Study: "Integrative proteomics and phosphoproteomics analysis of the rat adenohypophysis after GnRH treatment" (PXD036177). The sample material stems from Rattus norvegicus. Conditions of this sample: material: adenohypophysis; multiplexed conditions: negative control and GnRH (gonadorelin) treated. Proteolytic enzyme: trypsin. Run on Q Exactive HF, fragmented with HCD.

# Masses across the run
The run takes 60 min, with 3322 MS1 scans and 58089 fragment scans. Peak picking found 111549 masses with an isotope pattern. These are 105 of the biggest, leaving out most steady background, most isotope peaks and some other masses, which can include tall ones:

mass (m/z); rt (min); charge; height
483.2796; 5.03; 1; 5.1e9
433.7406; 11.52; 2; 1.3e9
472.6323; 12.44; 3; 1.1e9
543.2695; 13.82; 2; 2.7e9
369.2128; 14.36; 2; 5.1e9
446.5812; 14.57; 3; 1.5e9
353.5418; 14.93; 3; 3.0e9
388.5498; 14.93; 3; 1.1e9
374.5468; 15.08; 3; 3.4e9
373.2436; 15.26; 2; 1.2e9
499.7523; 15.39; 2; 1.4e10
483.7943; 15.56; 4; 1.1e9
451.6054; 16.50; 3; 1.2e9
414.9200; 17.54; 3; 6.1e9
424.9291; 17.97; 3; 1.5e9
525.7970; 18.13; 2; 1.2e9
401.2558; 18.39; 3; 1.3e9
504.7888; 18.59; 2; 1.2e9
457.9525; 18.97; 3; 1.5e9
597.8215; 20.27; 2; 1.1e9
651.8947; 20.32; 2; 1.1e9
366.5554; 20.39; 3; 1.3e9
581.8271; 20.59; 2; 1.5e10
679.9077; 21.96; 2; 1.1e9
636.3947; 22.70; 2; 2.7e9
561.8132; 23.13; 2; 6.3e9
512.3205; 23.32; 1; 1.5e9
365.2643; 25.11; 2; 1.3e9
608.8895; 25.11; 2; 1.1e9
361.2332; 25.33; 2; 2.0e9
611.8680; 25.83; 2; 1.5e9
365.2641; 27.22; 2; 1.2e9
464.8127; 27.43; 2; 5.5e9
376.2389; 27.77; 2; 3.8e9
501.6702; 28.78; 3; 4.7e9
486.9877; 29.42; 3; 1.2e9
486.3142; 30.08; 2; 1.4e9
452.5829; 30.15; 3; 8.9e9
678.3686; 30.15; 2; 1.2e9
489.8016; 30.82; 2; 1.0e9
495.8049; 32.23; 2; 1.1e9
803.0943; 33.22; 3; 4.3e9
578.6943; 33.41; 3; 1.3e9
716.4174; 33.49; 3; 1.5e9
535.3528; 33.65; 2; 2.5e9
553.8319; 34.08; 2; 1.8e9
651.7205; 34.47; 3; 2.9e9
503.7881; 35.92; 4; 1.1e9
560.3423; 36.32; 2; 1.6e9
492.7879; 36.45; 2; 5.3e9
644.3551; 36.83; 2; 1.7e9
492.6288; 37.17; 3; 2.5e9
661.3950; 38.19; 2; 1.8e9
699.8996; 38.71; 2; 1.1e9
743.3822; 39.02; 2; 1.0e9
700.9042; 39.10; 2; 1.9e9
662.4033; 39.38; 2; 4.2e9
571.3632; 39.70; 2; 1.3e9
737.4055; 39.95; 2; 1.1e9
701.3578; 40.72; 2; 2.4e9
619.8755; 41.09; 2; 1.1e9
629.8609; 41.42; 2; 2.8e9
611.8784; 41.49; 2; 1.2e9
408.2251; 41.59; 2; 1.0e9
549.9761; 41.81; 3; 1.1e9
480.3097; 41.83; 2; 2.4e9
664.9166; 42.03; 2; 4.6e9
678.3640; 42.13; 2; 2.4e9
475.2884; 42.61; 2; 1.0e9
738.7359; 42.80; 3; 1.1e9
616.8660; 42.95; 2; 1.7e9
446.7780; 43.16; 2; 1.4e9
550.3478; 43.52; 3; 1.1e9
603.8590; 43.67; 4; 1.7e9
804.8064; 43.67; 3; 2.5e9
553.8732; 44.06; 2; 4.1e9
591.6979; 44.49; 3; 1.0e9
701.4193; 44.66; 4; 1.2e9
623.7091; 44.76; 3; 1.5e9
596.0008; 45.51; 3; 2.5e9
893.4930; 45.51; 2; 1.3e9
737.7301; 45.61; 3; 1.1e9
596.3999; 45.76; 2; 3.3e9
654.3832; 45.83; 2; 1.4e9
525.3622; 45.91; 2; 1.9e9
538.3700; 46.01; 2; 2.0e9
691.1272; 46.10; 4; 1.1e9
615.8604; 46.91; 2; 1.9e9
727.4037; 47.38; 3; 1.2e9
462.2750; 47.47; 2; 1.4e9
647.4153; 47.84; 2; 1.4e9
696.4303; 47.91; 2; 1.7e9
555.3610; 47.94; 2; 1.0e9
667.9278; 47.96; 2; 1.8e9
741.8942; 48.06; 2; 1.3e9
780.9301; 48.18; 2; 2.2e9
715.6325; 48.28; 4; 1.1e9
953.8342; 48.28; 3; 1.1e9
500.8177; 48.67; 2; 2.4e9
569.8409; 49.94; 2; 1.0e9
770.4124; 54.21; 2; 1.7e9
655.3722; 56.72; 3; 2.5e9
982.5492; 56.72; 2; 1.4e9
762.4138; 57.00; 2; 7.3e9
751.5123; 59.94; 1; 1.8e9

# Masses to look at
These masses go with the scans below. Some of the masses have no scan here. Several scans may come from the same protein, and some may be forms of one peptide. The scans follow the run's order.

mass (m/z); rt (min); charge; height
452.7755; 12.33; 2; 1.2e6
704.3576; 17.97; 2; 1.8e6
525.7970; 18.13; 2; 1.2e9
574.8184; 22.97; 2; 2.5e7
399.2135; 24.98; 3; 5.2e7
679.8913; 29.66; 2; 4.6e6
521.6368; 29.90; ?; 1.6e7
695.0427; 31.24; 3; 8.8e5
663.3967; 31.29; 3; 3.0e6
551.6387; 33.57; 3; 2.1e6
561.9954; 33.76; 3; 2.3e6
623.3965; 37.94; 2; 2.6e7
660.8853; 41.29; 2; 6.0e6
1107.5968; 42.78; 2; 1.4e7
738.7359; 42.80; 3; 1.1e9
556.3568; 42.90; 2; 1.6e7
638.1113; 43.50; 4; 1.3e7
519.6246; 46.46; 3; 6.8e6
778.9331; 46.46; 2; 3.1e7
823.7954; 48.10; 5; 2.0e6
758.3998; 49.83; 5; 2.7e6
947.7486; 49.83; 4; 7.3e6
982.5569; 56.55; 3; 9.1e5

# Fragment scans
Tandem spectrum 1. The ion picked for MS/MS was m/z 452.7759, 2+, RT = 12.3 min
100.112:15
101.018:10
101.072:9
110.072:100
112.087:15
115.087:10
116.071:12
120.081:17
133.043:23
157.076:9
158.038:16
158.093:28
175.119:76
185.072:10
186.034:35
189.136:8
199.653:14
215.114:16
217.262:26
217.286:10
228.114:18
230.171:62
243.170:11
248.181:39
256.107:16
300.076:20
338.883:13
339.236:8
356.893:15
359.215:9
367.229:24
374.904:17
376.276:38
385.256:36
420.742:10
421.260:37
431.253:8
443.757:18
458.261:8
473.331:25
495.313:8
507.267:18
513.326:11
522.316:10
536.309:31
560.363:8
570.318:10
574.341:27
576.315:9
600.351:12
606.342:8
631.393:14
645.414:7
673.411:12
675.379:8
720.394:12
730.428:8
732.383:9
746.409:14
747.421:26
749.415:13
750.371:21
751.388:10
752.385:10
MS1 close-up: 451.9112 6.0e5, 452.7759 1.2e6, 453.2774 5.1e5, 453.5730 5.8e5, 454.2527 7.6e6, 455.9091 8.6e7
Peptide candidates: {"[TMT6plex]-VTSGVGR": 0.30, "[TMT6plex]-STVGVGR": 0.20}
Another sequence also explains some of the peaks.
Labelled peaks (top candidate):
175.119  y1
230.171  whole tag
158.093  y1-NH3
574.341  b4
215.114  y2-NH3
112.087  imm. R-NH3
673.411  b5
576.315  y6
730.428  b6
645.414  a5

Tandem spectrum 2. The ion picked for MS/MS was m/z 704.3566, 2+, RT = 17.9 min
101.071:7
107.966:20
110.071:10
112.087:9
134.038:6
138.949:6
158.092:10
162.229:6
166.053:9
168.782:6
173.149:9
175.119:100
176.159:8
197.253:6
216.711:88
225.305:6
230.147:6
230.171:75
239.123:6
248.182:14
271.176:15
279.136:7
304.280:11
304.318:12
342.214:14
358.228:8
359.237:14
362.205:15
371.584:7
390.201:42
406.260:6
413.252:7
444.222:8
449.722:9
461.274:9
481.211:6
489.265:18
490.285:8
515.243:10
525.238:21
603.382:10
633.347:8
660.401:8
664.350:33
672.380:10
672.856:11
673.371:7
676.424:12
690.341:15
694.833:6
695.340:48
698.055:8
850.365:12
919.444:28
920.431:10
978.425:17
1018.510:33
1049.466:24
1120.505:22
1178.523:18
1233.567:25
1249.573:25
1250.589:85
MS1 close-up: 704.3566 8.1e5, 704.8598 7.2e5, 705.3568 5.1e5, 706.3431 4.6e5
Peptide candidates: {"[TMT6plex]-C[Carbamidomethyl]VNSC[Carbamidomethyl]QAALR": 0.99}
Labelled peaks:
175.119  y1
230.171  whole tag
695.340  precursor-H2O++
390.201  b1
1018.510  y9
919.444  y8
1049.466  b7
1120.505  b8
489.265  b2
978.425  b6
690.341  b4
271.176  y2-NH3
362.205  a1
359.237  y3
342.214  y3-NH3
850.365  b5
158.092  y1-NH3
461.274  a2
112.087  imm. R-NH3
413.252  y4-NH3
101.071  imm. Q

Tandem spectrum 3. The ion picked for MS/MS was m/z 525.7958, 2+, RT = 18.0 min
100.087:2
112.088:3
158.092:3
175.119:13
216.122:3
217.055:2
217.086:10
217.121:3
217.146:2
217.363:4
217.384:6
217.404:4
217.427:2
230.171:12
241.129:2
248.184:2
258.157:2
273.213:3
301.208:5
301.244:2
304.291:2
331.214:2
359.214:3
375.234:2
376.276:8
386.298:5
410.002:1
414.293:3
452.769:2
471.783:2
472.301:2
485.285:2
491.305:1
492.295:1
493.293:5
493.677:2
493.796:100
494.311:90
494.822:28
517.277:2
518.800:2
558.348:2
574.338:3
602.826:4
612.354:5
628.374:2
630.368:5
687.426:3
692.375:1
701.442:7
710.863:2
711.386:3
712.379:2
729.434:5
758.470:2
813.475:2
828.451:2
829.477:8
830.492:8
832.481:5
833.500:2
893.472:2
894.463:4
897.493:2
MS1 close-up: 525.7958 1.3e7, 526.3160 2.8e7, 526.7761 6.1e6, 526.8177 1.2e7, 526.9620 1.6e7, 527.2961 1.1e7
Peptide candidates: {"[TMT6plex]-ELGTVM[Oxidation]R": 0.65}
Labelled peaks:
493.796  precursor-CH4SO++
175.119  y1
230.171  whole tag
701.442  a5
729.434  b5
630.368  b4
612.354  b4-H2O
359.214  b1
158.092  y1-NH3
112.088  imm. R-NH3
628.374  y6-CH4SO
472.301  b2
331.214  a1
517.277  precursor-NH3++
258.157  y2-CH4SO
692.375  y6

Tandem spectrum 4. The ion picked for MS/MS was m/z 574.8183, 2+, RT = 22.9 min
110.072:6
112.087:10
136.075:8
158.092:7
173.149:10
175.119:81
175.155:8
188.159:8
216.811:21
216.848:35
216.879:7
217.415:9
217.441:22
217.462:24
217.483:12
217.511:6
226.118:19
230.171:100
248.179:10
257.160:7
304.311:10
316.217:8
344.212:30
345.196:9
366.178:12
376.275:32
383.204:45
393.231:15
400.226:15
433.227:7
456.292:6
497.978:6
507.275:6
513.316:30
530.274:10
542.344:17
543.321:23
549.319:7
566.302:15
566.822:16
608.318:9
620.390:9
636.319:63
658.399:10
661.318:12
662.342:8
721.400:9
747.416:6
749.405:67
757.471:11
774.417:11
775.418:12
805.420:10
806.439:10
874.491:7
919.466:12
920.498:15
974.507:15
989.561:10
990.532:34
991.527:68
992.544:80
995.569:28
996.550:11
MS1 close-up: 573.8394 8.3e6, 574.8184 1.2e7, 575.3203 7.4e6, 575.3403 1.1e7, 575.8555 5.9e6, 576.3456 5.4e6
Peptide candidates: {"[TMT6plex]-NYELPQR": 0.95}
Labelled peaks:
230.171  whole tag
175.119  y1
749.405  b4
636.319  b3
383.204  y3-NH3
513.316  y4
344.212  b1
400.226  y3
566.302  precursor-NH3++
974.507  b6
805.420  y6
112.087  imm. R-NH3
608.318  a3
136.075  imm. Y
316.217  a1
257.160  y4++
158.092  y1-NH3
507.275  b2

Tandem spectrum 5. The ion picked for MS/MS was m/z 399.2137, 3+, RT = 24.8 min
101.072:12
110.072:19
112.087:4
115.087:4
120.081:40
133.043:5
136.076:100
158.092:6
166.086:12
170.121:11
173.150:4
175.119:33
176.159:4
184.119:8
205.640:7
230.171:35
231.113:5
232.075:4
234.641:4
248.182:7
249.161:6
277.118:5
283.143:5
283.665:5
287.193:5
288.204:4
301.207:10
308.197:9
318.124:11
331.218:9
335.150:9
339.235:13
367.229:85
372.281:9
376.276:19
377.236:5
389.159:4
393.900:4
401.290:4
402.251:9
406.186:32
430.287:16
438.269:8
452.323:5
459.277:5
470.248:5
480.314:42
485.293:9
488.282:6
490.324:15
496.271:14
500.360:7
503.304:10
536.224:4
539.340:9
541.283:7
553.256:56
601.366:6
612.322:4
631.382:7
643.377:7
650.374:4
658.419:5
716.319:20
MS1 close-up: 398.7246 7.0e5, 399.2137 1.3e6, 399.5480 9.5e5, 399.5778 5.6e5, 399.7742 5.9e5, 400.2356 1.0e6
Peptide candidates: {"[TMT6plex]-HLYFAC[Carbamidomethyl]R": 0.99}
Labelled peaks:
136.076  imm. Y
367.229  b1
553.256  y4
480.314  b2
120.081  imm. F
230.171  whole tag
175.119  y1
406.186  y3
716.319  y5
110.072  imm. H
339.235  a1
318.124  y2-NH3
335.150  y2
184.119  b1++
643.377  b3
158.092  y1-NH3
133.043  imm. C(cam)
452.323  a2
112.087  imm. R-NH3
389.159  y3-NH3
232.075  internal AC[Carbamidomethyl]

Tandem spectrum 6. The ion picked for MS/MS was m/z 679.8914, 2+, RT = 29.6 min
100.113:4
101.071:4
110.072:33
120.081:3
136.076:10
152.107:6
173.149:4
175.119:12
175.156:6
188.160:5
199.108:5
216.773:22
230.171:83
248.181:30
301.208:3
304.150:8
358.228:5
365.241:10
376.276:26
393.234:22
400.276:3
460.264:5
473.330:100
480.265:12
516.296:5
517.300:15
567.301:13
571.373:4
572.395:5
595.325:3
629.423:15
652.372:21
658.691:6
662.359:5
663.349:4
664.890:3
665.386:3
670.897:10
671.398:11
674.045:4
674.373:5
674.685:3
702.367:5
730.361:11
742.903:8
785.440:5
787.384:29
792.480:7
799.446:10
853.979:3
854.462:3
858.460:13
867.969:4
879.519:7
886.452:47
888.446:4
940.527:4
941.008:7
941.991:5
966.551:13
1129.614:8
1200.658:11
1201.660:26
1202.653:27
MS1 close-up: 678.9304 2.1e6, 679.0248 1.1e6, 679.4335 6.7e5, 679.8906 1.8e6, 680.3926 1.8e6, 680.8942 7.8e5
Peptide candidates: {"[TMT6plex]-YSSYGVPK[TMT6plex]": 0.99}
Labelled peaks:
473.330  y2
230.171  whole tag
886.452  b6
787.384  b5
376.276  y1
393.234  b1
629.423  y4
567.301  b3
966.551  y7
858.460  a6
480.265  b2
730.361  b4
136.076  imm. Y
365.241  a1
879.519  y6
792.480  y5
572.395  y3
702.367  a4

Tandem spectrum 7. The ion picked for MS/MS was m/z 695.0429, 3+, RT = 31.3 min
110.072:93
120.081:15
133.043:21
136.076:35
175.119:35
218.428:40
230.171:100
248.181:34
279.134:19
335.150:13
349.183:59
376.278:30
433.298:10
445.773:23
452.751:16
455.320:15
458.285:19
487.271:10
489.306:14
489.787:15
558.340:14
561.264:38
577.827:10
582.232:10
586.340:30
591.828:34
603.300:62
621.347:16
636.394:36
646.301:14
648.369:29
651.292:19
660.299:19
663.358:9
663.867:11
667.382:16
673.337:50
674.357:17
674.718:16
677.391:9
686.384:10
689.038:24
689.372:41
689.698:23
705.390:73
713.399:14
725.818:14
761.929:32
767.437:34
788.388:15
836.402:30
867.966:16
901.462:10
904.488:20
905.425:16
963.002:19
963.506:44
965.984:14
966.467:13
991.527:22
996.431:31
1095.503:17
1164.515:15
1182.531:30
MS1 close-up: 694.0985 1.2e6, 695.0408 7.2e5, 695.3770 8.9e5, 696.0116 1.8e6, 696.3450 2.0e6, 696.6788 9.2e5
Peptide candidates: {"[TMT6plex]-SK[TMT6plex]SEYELNIPDSSR": 0.99}
Labelled peaks:
230.171  whole tag
705.390  b8++
349.183  y3
689.372  precursor-NH3+++
561.264  y5
136.076  imm. Y
175.119  y1
591.828  b6++
761.929  b9++
648.369  b7++
689.038  precursor-H2O+++
445.773  b4++
674.357  y6
867.966  b11++
788.388  y7
901.462  y8

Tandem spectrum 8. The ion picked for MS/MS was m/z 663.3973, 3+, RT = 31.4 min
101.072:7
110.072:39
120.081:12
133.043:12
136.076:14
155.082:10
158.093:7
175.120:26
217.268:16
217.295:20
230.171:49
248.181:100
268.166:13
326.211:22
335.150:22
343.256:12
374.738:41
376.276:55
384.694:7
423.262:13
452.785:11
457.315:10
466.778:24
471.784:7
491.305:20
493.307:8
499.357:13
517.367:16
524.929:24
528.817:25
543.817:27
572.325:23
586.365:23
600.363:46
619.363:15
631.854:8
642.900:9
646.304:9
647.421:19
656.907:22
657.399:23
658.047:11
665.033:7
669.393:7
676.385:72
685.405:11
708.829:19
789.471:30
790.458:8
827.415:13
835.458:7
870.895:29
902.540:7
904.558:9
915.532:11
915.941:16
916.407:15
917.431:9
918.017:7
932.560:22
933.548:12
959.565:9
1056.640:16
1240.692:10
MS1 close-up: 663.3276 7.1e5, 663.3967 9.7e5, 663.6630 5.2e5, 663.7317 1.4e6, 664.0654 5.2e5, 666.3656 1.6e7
Peptide candidates: {"[TMT6plex]-RAPPPPSPGLLGQDK[TMT6plex]": 0.99}
Labelled peaks:
676.385  y4
376.276  y1
230.171  whole tag
600.363  b10++
374.738  b5++
789.471  y5
543.817  b9++
528.817  y8++
466.778  b7++
657.399  precursor-H2O+++
572.325  y9++
326.211  b4++
932.560  b7
656.907  b11++
491.305  y2
1056.640  y8
619.363  y3
268.166  internal PGL
423.262  b6++
685.405  b12++
915.532  b7-NH3
457.315  b2
155.082  internal PG
1240.692  y10
904.558  a7
959.565  y7
101.072  imm. Q
471.784  y7-NH3++
669.393  y11++
902.540  y6

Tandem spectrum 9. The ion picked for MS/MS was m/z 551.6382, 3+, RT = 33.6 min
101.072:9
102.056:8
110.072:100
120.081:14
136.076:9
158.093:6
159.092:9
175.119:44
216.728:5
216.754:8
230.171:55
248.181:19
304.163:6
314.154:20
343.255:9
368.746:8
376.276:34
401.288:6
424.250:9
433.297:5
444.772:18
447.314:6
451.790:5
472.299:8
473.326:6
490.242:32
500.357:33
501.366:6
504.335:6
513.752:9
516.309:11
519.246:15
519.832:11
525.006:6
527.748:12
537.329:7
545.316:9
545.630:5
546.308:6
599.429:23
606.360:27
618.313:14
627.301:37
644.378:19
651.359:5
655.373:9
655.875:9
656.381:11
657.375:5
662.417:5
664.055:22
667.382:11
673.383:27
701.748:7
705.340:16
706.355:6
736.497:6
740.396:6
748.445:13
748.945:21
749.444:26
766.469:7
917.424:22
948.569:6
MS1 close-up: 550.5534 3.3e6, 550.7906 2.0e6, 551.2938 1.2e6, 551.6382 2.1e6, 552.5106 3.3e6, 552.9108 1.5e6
Peptide candidates: {"[TMT6plex]-C[Carbamidomethyl]EVSPDHVVLLR": 0.99}
Labelled peaks:
110.072  imm. H
230.171  whole tag
175.119  y1
500.357  y4
599.429  y5
917.424  b6
705.340  b4
519.246  b2
618.313  b3
527.748  b7++
368.746  y6++
102.056  imm. E
401.288  y3
948.569  y8
158.093  y1-NH3
545.630  precursor-H2O+++

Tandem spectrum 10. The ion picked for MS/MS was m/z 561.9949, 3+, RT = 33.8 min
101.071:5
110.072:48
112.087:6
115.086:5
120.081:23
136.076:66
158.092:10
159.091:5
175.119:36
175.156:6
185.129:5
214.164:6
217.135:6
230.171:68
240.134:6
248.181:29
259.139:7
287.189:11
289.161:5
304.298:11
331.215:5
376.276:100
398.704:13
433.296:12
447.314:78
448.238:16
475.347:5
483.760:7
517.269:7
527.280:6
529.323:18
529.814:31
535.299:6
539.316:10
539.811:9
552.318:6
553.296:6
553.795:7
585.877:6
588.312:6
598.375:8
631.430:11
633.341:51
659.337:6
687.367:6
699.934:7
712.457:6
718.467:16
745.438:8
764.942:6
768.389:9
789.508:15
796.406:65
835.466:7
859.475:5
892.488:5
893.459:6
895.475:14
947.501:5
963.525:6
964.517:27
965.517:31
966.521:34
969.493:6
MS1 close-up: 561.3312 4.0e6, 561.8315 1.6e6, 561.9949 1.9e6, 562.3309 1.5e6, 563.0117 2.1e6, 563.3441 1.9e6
Peptide candidates: {"[TMT6plex]-TSSQYVASAIAK[TMT6plex]": 0.99}
Labelled peaks:
376.276  y1
447.314  y2
230.171  whole tag
136.076  imm. Y
796.406  b5
633.341  b4
718.467  y5
789.508  y6
895.475  b6
631.430  y4
101.071  imm. Q
331.215  b1
185.129  internal AI

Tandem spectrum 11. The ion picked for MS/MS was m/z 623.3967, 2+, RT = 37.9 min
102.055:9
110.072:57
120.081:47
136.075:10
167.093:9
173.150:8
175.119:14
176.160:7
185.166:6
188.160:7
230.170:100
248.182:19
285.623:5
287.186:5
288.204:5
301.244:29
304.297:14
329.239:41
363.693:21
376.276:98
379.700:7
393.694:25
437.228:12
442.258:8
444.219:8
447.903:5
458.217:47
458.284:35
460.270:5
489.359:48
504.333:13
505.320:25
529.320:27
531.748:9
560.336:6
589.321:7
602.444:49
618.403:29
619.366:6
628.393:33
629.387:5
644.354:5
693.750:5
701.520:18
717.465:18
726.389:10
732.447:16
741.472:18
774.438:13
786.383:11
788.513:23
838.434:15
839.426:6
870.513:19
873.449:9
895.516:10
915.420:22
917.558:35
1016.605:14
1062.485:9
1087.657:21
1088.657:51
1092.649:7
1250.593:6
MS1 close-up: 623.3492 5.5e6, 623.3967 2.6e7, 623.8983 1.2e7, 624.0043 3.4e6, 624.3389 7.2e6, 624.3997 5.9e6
Peptide candidates: {"[TMT6plex]-VEAVLEK[TMT6plex]": 0.99}
Labelled peaks:
230.170  whole tag
376.276  y1
329.239  b1
917.558  y6
458.284  b2
628.393  b4
618.403  y3
301.244  a1
529.320  b3
505.320  y2
788.513  y5
870.513  b6
717.465  y4
741.472  b5
102.055  imm. E
Looks chimeric with: [TMT6plex]-SM[Oxidation]GFIGHYLDQK[TMT6plex]/3 at m/z 624.00, with y2 504.333, y3 619.366, y4 732.447, b6 838.434, y5 895.516

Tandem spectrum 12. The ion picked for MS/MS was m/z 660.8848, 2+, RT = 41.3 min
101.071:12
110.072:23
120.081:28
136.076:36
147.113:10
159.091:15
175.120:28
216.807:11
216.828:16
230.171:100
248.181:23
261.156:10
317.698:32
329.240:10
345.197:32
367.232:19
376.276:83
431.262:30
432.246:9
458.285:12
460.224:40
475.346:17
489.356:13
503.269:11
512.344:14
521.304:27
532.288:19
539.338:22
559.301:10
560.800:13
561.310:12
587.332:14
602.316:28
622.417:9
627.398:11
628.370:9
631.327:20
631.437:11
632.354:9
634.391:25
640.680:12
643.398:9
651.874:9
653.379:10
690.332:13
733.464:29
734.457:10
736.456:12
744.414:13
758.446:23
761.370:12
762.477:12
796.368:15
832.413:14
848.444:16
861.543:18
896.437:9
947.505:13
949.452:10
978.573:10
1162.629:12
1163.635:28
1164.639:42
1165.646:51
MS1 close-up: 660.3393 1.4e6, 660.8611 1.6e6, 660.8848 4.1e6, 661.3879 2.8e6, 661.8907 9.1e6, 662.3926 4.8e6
Peptide candidates: {"[TMT6plex]-DDVMAALK[TMT6plex]": 0.99}
Labelled peaks:
230.171  whole tag
376.276  y1
460.224  b2
345.197  b1
861.543  y6
832.413  b6
690.332  b4
489.356  y2
761.370  b5
762.477  y5
631.437  y4
559.301  b3
651.874  precursor-H2O++

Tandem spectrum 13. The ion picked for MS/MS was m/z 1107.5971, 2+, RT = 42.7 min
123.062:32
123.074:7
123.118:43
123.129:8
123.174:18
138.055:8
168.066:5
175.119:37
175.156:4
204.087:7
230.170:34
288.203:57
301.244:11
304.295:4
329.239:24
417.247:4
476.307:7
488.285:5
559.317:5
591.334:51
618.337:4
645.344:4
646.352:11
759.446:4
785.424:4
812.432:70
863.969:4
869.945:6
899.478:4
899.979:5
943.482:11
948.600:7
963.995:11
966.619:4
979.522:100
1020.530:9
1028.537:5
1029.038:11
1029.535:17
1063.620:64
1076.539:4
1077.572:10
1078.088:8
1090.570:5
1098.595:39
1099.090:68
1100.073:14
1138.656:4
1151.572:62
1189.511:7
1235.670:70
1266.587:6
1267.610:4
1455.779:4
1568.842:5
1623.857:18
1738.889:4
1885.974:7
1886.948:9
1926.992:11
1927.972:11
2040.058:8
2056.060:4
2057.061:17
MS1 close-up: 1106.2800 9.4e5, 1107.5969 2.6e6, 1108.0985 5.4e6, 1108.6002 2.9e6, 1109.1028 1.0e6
Peptide candidates: {"[TMT6plex]-VFDK[TMT6plex]DGN[Deamidated]GYISAAELR": 0.99}
Labelled peaks:
979.522  y9
812.432  y13++
1235.670  b7
1099.090  precursor-NH3++
1063.620  b5
1151.572  y11
288.203  y2
591.334  b3
1098.595  precursor-H2O++
175.119  y1
230.170  whole tag
329.239  b1
1623.857  y13
943.482  y15++
963.995  b14++
301.244  a1
1926.992  b14
646.352  y6
1020.530  b15++
2040.058  b15
476.307  b2
1885.974  y15
948.600  b4
1266.587  y12
869.945  y14++
899.979  b13++ isotope
559.317  y5
488.285  y4
1568.842  b10
759.446  y7
899.478  b13++
1738.889  y14
1076.539  y10-H2O
863.969  b12++
417.247  y3
645.344  internal DK[TMT6plex]DG

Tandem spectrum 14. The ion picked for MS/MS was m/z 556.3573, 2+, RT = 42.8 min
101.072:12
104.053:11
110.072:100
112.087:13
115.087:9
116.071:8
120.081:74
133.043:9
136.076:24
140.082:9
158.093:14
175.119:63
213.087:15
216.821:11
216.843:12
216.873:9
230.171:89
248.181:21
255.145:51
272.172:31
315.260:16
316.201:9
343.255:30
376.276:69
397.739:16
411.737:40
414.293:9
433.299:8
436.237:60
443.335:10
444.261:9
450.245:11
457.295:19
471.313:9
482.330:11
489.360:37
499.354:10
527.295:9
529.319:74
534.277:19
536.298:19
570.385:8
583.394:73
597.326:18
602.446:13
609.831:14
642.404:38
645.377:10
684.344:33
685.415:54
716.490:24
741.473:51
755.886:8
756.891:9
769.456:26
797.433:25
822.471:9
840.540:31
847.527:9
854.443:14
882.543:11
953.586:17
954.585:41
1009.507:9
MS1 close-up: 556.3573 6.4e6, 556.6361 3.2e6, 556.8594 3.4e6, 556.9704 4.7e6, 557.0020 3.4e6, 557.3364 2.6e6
Peptide candidates: {"[TMT6plex]-LADIVVPR": 0.99}
Labelled peaks:
230.171  whole tag
529.319  b3
583.394  y5
175.119  y1
741.473  b5
255.145  y2-NH3
642.404  b4
840.540  b6
272.172  y2
343.255  b1
769.456  y7
315.260  a1
158.093  y1-NH3
112.087  imm. R-NH3
414.293  b2
Looks chimeric with: [TMT6plex]-RLC[Carbamidomethyl]PDISFFQR/3 at m/z 556.64, with y3 450.245, b2 499.354, y5 684.344, y6 797.433, y8 1009.507

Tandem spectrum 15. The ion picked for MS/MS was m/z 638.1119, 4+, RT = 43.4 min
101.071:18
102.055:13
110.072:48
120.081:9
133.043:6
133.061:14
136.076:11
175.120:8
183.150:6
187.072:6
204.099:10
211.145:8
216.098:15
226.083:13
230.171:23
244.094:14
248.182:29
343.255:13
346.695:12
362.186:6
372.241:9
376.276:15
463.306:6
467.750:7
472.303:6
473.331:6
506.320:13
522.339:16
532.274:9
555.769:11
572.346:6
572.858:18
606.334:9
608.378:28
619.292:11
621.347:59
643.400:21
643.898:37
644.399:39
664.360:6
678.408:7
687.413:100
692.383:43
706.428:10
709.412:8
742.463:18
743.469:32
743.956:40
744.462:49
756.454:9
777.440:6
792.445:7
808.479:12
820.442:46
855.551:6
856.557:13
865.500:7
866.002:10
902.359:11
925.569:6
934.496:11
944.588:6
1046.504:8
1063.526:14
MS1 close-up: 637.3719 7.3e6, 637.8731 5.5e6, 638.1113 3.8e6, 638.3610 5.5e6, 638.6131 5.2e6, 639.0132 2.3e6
Peptide candidates: no confident match

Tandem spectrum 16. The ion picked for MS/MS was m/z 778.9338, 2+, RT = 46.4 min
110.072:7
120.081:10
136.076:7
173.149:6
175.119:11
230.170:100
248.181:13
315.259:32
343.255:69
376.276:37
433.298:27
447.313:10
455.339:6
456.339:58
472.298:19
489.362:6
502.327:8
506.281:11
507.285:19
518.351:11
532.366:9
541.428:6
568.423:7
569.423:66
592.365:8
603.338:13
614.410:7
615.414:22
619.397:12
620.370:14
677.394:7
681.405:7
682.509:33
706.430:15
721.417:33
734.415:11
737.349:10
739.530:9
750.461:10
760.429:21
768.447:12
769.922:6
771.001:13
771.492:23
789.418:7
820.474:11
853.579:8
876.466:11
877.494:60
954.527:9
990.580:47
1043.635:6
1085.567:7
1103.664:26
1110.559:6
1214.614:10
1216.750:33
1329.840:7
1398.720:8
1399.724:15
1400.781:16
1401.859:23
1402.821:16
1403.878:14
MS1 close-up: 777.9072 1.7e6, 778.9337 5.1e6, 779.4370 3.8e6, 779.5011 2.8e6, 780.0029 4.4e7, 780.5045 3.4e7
Peptide candidates: {"[TMT6plex]-IEMWSYAAK[TMT6plex]": 0.99}
Labelled peaks:
230.170  whole tag
343.255  b1
376.276  y1
315.259  a1
472.298  b2
603.338  b3
768.447  y5
518.351  y3
447.313  y2
1214.614  y8
954.527  y6
789.418  b4
136.076  imm. Y
1085.567  y7
769.922  precursor-H2O++
1110.559  b7

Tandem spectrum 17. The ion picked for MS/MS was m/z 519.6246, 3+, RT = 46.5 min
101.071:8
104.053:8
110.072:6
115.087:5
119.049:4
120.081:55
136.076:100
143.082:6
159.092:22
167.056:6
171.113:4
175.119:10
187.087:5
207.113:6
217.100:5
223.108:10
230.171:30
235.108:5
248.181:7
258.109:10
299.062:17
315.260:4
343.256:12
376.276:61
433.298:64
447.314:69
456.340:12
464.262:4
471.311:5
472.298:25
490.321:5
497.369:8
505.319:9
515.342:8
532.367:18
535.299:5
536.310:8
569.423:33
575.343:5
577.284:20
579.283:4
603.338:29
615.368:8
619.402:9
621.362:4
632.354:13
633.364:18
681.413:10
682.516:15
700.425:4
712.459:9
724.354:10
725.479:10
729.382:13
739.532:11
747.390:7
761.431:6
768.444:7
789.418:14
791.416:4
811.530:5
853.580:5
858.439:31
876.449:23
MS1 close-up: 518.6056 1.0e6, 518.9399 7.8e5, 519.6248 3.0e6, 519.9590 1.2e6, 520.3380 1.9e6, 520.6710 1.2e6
The same neutral mass as scan 16, in a different charge state and at about the same time. Shared peaks include scan 16's b1, b2, b3, b4, y1, y2 and y5.
Peptide candidates: {"[TMT6plex]-IEMWSYAAK[TMT6plex]": 0.99}
Labelled peaks:
136.076  imm. Y
447.314  y2
376.276  y1
858.439  b5-H2O
230.171  whole tag
603.338  b3
472.298  b2
876.449  b5
159.092  imm. W
789.418  b4
343.256  b1
681.413  y4
104.053  imm. M
768.444  y5
207.113  internal YA-CO
143.082  internal AA
575.343  a3
115.087  internal AA-CO
235.108  internal YA
315.260  a1

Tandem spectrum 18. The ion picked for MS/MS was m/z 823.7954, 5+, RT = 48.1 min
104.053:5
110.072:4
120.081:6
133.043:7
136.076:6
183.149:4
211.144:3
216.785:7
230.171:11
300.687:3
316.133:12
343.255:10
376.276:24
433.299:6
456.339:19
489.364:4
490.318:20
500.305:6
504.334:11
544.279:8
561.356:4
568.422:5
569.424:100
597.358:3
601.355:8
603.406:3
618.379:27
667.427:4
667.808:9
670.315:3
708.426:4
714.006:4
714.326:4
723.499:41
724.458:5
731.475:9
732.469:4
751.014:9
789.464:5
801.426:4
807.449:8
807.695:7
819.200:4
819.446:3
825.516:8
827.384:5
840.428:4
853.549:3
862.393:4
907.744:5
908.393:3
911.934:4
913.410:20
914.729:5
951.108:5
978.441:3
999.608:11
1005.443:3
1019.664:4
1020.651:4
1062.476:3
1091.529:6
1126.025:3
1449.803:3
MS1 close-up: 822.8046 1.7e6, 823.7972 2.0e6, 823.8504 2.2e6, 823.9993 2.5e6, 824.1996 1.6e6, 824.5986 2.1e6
Peptide candidates: {"[TMT6plex]-AC[Carbamidomethyl]EPIIHNFC[Carbamidomethyl]HDVADNQIDSGDLMEC[Carbamidomethyl]LIQNK[TMT6plex]": 0.90}
Labelled peaks:
618.379  y3
376.276  y1
913.410  b22+++
490.318  y2
230.171  whole tag
751.014  b17+++
601.355  y3-NH3
133.043  imm. C(cam)
120.081  imm. F
104.053  imm. M
951.108  b23+++
911.934  b13++
110.072  imm. H
862.393  b12++
1126.025  b17++
670.315  b15+++

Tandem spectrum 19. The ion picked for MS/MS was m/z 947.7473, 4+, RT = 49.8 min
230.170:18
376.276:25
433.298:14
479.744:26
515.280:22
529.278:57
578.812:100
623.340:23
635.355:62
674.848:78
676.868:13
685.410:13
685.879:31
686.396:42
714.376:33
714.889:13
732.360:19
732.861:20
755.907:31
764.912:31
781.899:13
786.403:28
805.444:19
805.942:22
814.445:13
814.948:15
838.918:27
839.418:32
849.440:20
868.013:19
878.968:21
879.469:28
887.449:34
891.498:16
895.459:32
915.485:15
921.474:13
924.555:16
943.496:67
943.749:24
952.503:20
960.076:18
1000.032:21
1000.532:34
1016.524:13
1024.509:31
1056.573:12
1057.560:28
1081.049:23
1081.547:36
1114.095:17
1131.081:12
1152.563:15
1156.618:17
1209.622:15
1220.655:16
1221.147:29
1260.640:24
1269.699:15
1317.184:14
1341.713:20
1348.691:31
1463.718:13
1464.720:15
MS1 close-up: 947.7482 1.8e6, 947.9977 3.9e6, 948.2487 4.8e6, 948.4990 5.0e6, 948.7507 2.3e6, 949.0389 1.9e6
Peptide candidates: {"[TMT6plex]-REEEANVVLTGTVEEILNVDPVQHTYSC[Carbamidomethyl]K[TMT6plex]": 0.99}
Labelled peaks:
578.812  b8++
674.848  y9++
943.496  b15++
635.355  b9++
529.278  b7++
1081.547  y16++ isotope
887.449  y5
1000.532  b16++ isotope
839.418  y12++ isotope
895.459  y13++
685.879  b10++
755.907  b12-H2O++
764.912  b12++
1024.509  y6
1348.691  y9
879.469  b14++ isotope
786.403  y4
838.918  y12++
479.744  b6++
376.276  y1
1081.049  y16++
623.340  y3
805.942  b13-H2O++ isotope
1000.032  b16++
878.968  b14++
732.861  y10++ isotope
732.360  y10++
805.444  b13-H2O++
230.170  whole tag
1156.618  b8
1464.720  y10 isotope
814.948  b13++ isotope
1152.563  y7
1269.699  b9
1209.622  y19++
676.868  b10-H2O++
1463.718  y10
1016.524  y15++
814.445  b13++
781.899  y11++
1056.573  b17++

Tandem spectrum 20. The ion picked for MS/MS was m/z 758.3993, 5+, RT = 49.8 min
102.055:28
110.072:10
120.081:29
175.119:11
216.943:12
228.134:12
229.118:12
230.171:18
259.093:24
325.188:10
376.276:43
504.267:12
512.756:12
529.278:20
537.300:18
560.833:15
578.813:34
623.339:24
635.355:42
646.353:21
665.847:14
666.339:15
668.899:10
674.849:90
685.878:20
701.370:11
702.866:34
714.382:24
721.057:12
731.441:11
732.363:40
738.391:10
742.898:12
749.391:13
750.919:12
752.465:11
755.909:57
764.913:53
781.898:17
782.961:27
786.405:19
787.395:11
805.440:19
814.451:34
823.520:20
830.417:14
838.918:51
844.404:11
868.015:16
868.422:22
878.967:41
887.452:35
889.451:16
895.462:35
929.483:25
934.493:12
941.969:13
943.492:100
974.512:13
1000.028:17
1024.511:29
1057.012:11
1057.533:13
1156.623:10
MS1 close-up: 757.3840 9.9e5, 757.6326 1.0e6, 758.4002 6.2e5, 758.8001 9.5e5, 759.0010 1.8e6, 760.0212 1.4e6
Same neutral mass as scan 19, in a different charge state and at about the same time. Recurring here: that scan's y4, y5, y6, y9++, y10++, y11++, y12++ and y13++.
Peptide candidates: {"[TMT6plex]-REEEANVVLTGTVEEILNVDPVQHTYSC[Carbamidomethyl]K[TMT6plex]": 0.99}
Labelled peaks:
943.492  b15++
674.849  y9++
755.909  b12-H2O++
764.913  b12++
838.918  y12++
376.276  y1
635.355  b9++
878.967  b14++
732.363  y10++
895.462  y13++
887.452  y5
578.813  b8++
814.451  b13++
1024.511  y6
102.055  imm. E
623.339  y3
259.093  internal EE
714.382  b11++
529.278  b7++
685.878  b10++
805.440  b13-H2O++
786.405  y4
230.171  whole tag
781.898  y11++
1000.028  b16++
666.339  y9-NH3++
665.847  y9-H2O++
229.118  internal VE
512.756  y6++
228.134  internal LN
934.493  b15-H2O++
110.072  imm. H
1156.623  b8
325.188  internal PVQ

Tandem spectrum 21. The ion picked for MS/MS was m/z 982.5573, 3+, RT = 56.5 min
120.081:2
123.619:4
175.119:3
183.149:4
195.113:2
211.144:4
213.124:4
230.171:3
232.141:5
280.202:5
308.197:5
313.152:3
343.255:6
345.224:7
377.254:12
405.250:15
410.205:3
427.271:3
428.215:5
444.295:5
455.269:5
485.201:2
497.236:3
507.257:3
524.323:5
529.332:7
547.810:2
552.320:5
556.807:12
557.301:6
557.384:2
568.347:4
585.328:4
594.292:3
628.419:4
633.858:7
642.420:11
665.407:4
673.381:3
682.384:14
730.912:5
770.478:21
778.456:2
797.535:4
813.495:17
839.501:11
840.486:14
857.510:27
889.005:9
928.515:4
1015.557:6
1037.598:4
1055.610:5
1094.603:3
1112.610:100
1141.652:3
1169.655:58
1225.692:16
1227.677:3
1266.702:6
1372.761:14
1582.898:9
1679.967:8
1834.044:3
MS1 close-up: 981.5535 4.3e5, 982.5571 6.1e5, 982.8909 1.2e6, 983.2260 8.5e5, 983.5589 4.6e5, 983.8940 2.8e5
Peptide candidates: {"[TMT6plex]-LWLQSPTGGPPPIFLPSDGQALVLGR": 0.99}
Labelled peaks:
1169.655  b9
857.510  b5
770.478  b4
813.495  y8
1225.692  y12
405.250  internal PPPI
1372.761  y13
840.486  y16++
556.807  y11++
642.420  b3
839.501  b5-H2O
1582.898  y15
889.005  y17++
1679.967  y16
345.224  y3
529.332  b2
343.255  b1
1266.702  b10
1015.557  y10
232.141  y2
552.320  internal PPPIF
455.269  internal PPIF
308.197  internal PPI
444.295  y4
1055.610  b7
211.144  internal PI
628.419  y6
928.515  y9
183.149  internal PI-CO
568.347  internal PPIFL
1037.598  b7-H2O
665.407  internal PPPIFL
313.152  internal QSP
1141.652  a9
427.271  y4-NH3
175.119  y1
507.257  internal PTGGPP
1834.044  b15
410.205  internal PTGGP
230.171  whole tag
120.081  imm. F
557.384  y5
485.201  internal PSDGQ
195.113  internal PP

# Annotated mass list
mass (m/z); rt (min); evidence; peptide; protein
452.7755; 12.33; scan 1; [TMT6plex]-VTSGVGR (only a guess); -
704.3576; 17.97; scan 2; [TMT6plex]-C[Carbamidomethyl]VNSC[Carbamidomethyl]QAALR; Pnkp
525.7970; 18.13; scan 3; [TMT6plex]-ELGTVM[Oxidation]R (uncertain); Calm1 (or a close relative), if the peptide is right
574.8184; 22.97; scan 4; [TMT6plex]-NYELPQR; Odr4
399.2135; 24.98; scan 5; [TMT6plex]-HLYFAC[Carbamidomethyl]R; Glg1
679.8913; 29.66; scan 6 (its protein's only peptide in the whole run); [TMT6plex]-YSSYGVPK[TMT6plex]; Prickle2 (rests on one peptide)
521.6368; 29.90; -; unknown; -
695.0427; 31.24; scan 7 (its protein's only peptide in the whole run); [TMT6plex]-SK[TMT6plex]SEYELNIPDSSR; Pkn2 (rests on one peptide)
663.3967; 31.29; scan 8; [TMT6plex]-RAPPPPSPGLLGQDK[TMT6plex]; Cobl
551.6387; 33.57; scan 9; [TMT6plex]-C[Carbamidomethyl]EVSPDHVVLLR; Cobl
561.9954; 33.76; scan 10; [TMT6plex]-TSSQYVASAIAK[TMT6plex]; Cobl
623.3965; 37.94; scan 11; [TMT6plex]-VEAVLEK[TMT6plex]; Pnkp
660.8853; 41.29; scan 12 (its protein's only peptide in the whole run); [TMT6plex]-DDVMAALK[TMT6plex]; Tyw3 (rests on one peptide)
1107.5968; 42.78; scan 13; [TMT6plex]-VFDK[TMT6plex]DGN[Deamidated]GYISAAELR; Calm1
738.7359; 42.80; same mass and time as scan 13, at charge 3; [TMT6plex]-VFDK[TMT6plex]DGN[Deamidated]GYISAAELR; Calm1
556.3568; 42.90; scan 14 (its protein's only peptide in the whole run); [TMT6plex]-LADIVVPR; Uckl1 (rests on one peptide)
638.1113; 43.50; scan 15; unknown; -
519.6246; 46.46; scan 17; [TMT6plex]-IEMWSYAAK[TMT6plex]; Glg1
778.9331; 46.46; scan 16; [TMT6plex]-IEMWSYAAK[TMT6plex]; Glg1
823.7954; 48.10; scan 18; [TMT6plex]-AC[Carbamidomethyl]EPIIHNFC[Carbamidomethyl]HDVADNQIDSGDLMEC[Carbamidomethyl]LIQNK[TMT6plex]; Glg1
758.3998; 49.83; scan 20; [TMT6plex]-REEEANVVLTGTVEEILNVDPVQHTYSC[Carbamidomethyl]K[TMT6plex]; Agrn
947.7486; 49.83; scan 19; [TMT6plex]-REEEANVVLTGTVEEILNVDPVQHTYSC[Carbamidomethyl]K[TMT6plex]; Agrn
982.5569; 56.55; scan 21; [TMT6plex]-LWLQSPTGGPPPIFLPSDGQALVLGR; Pnkp

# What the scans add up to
- Scans 2, 11 and 21: 3 peptides of Polynucleotide kinase 3'-phosphatase (Pnkp, A0A0G2JUH4). These scans cover residues 10-35, 235-241 and 407-416 of its 525 residues.
- Scans 5, 16, 17 and 18: 3 peptides of Golgi apparatus protein 1 (Glg1, Q62638). These scans cover residues 303-309, 687-717 and 1108-1116 of its 1171 residues.
- Scans 8, 9 and 10: 3 peptides of Cordon-bleu WH2 repeat protein (Cobl, A0A0G2K2Q1). These scans cover residues 188-199, 341-355 and 961-972 of its 1378 residues.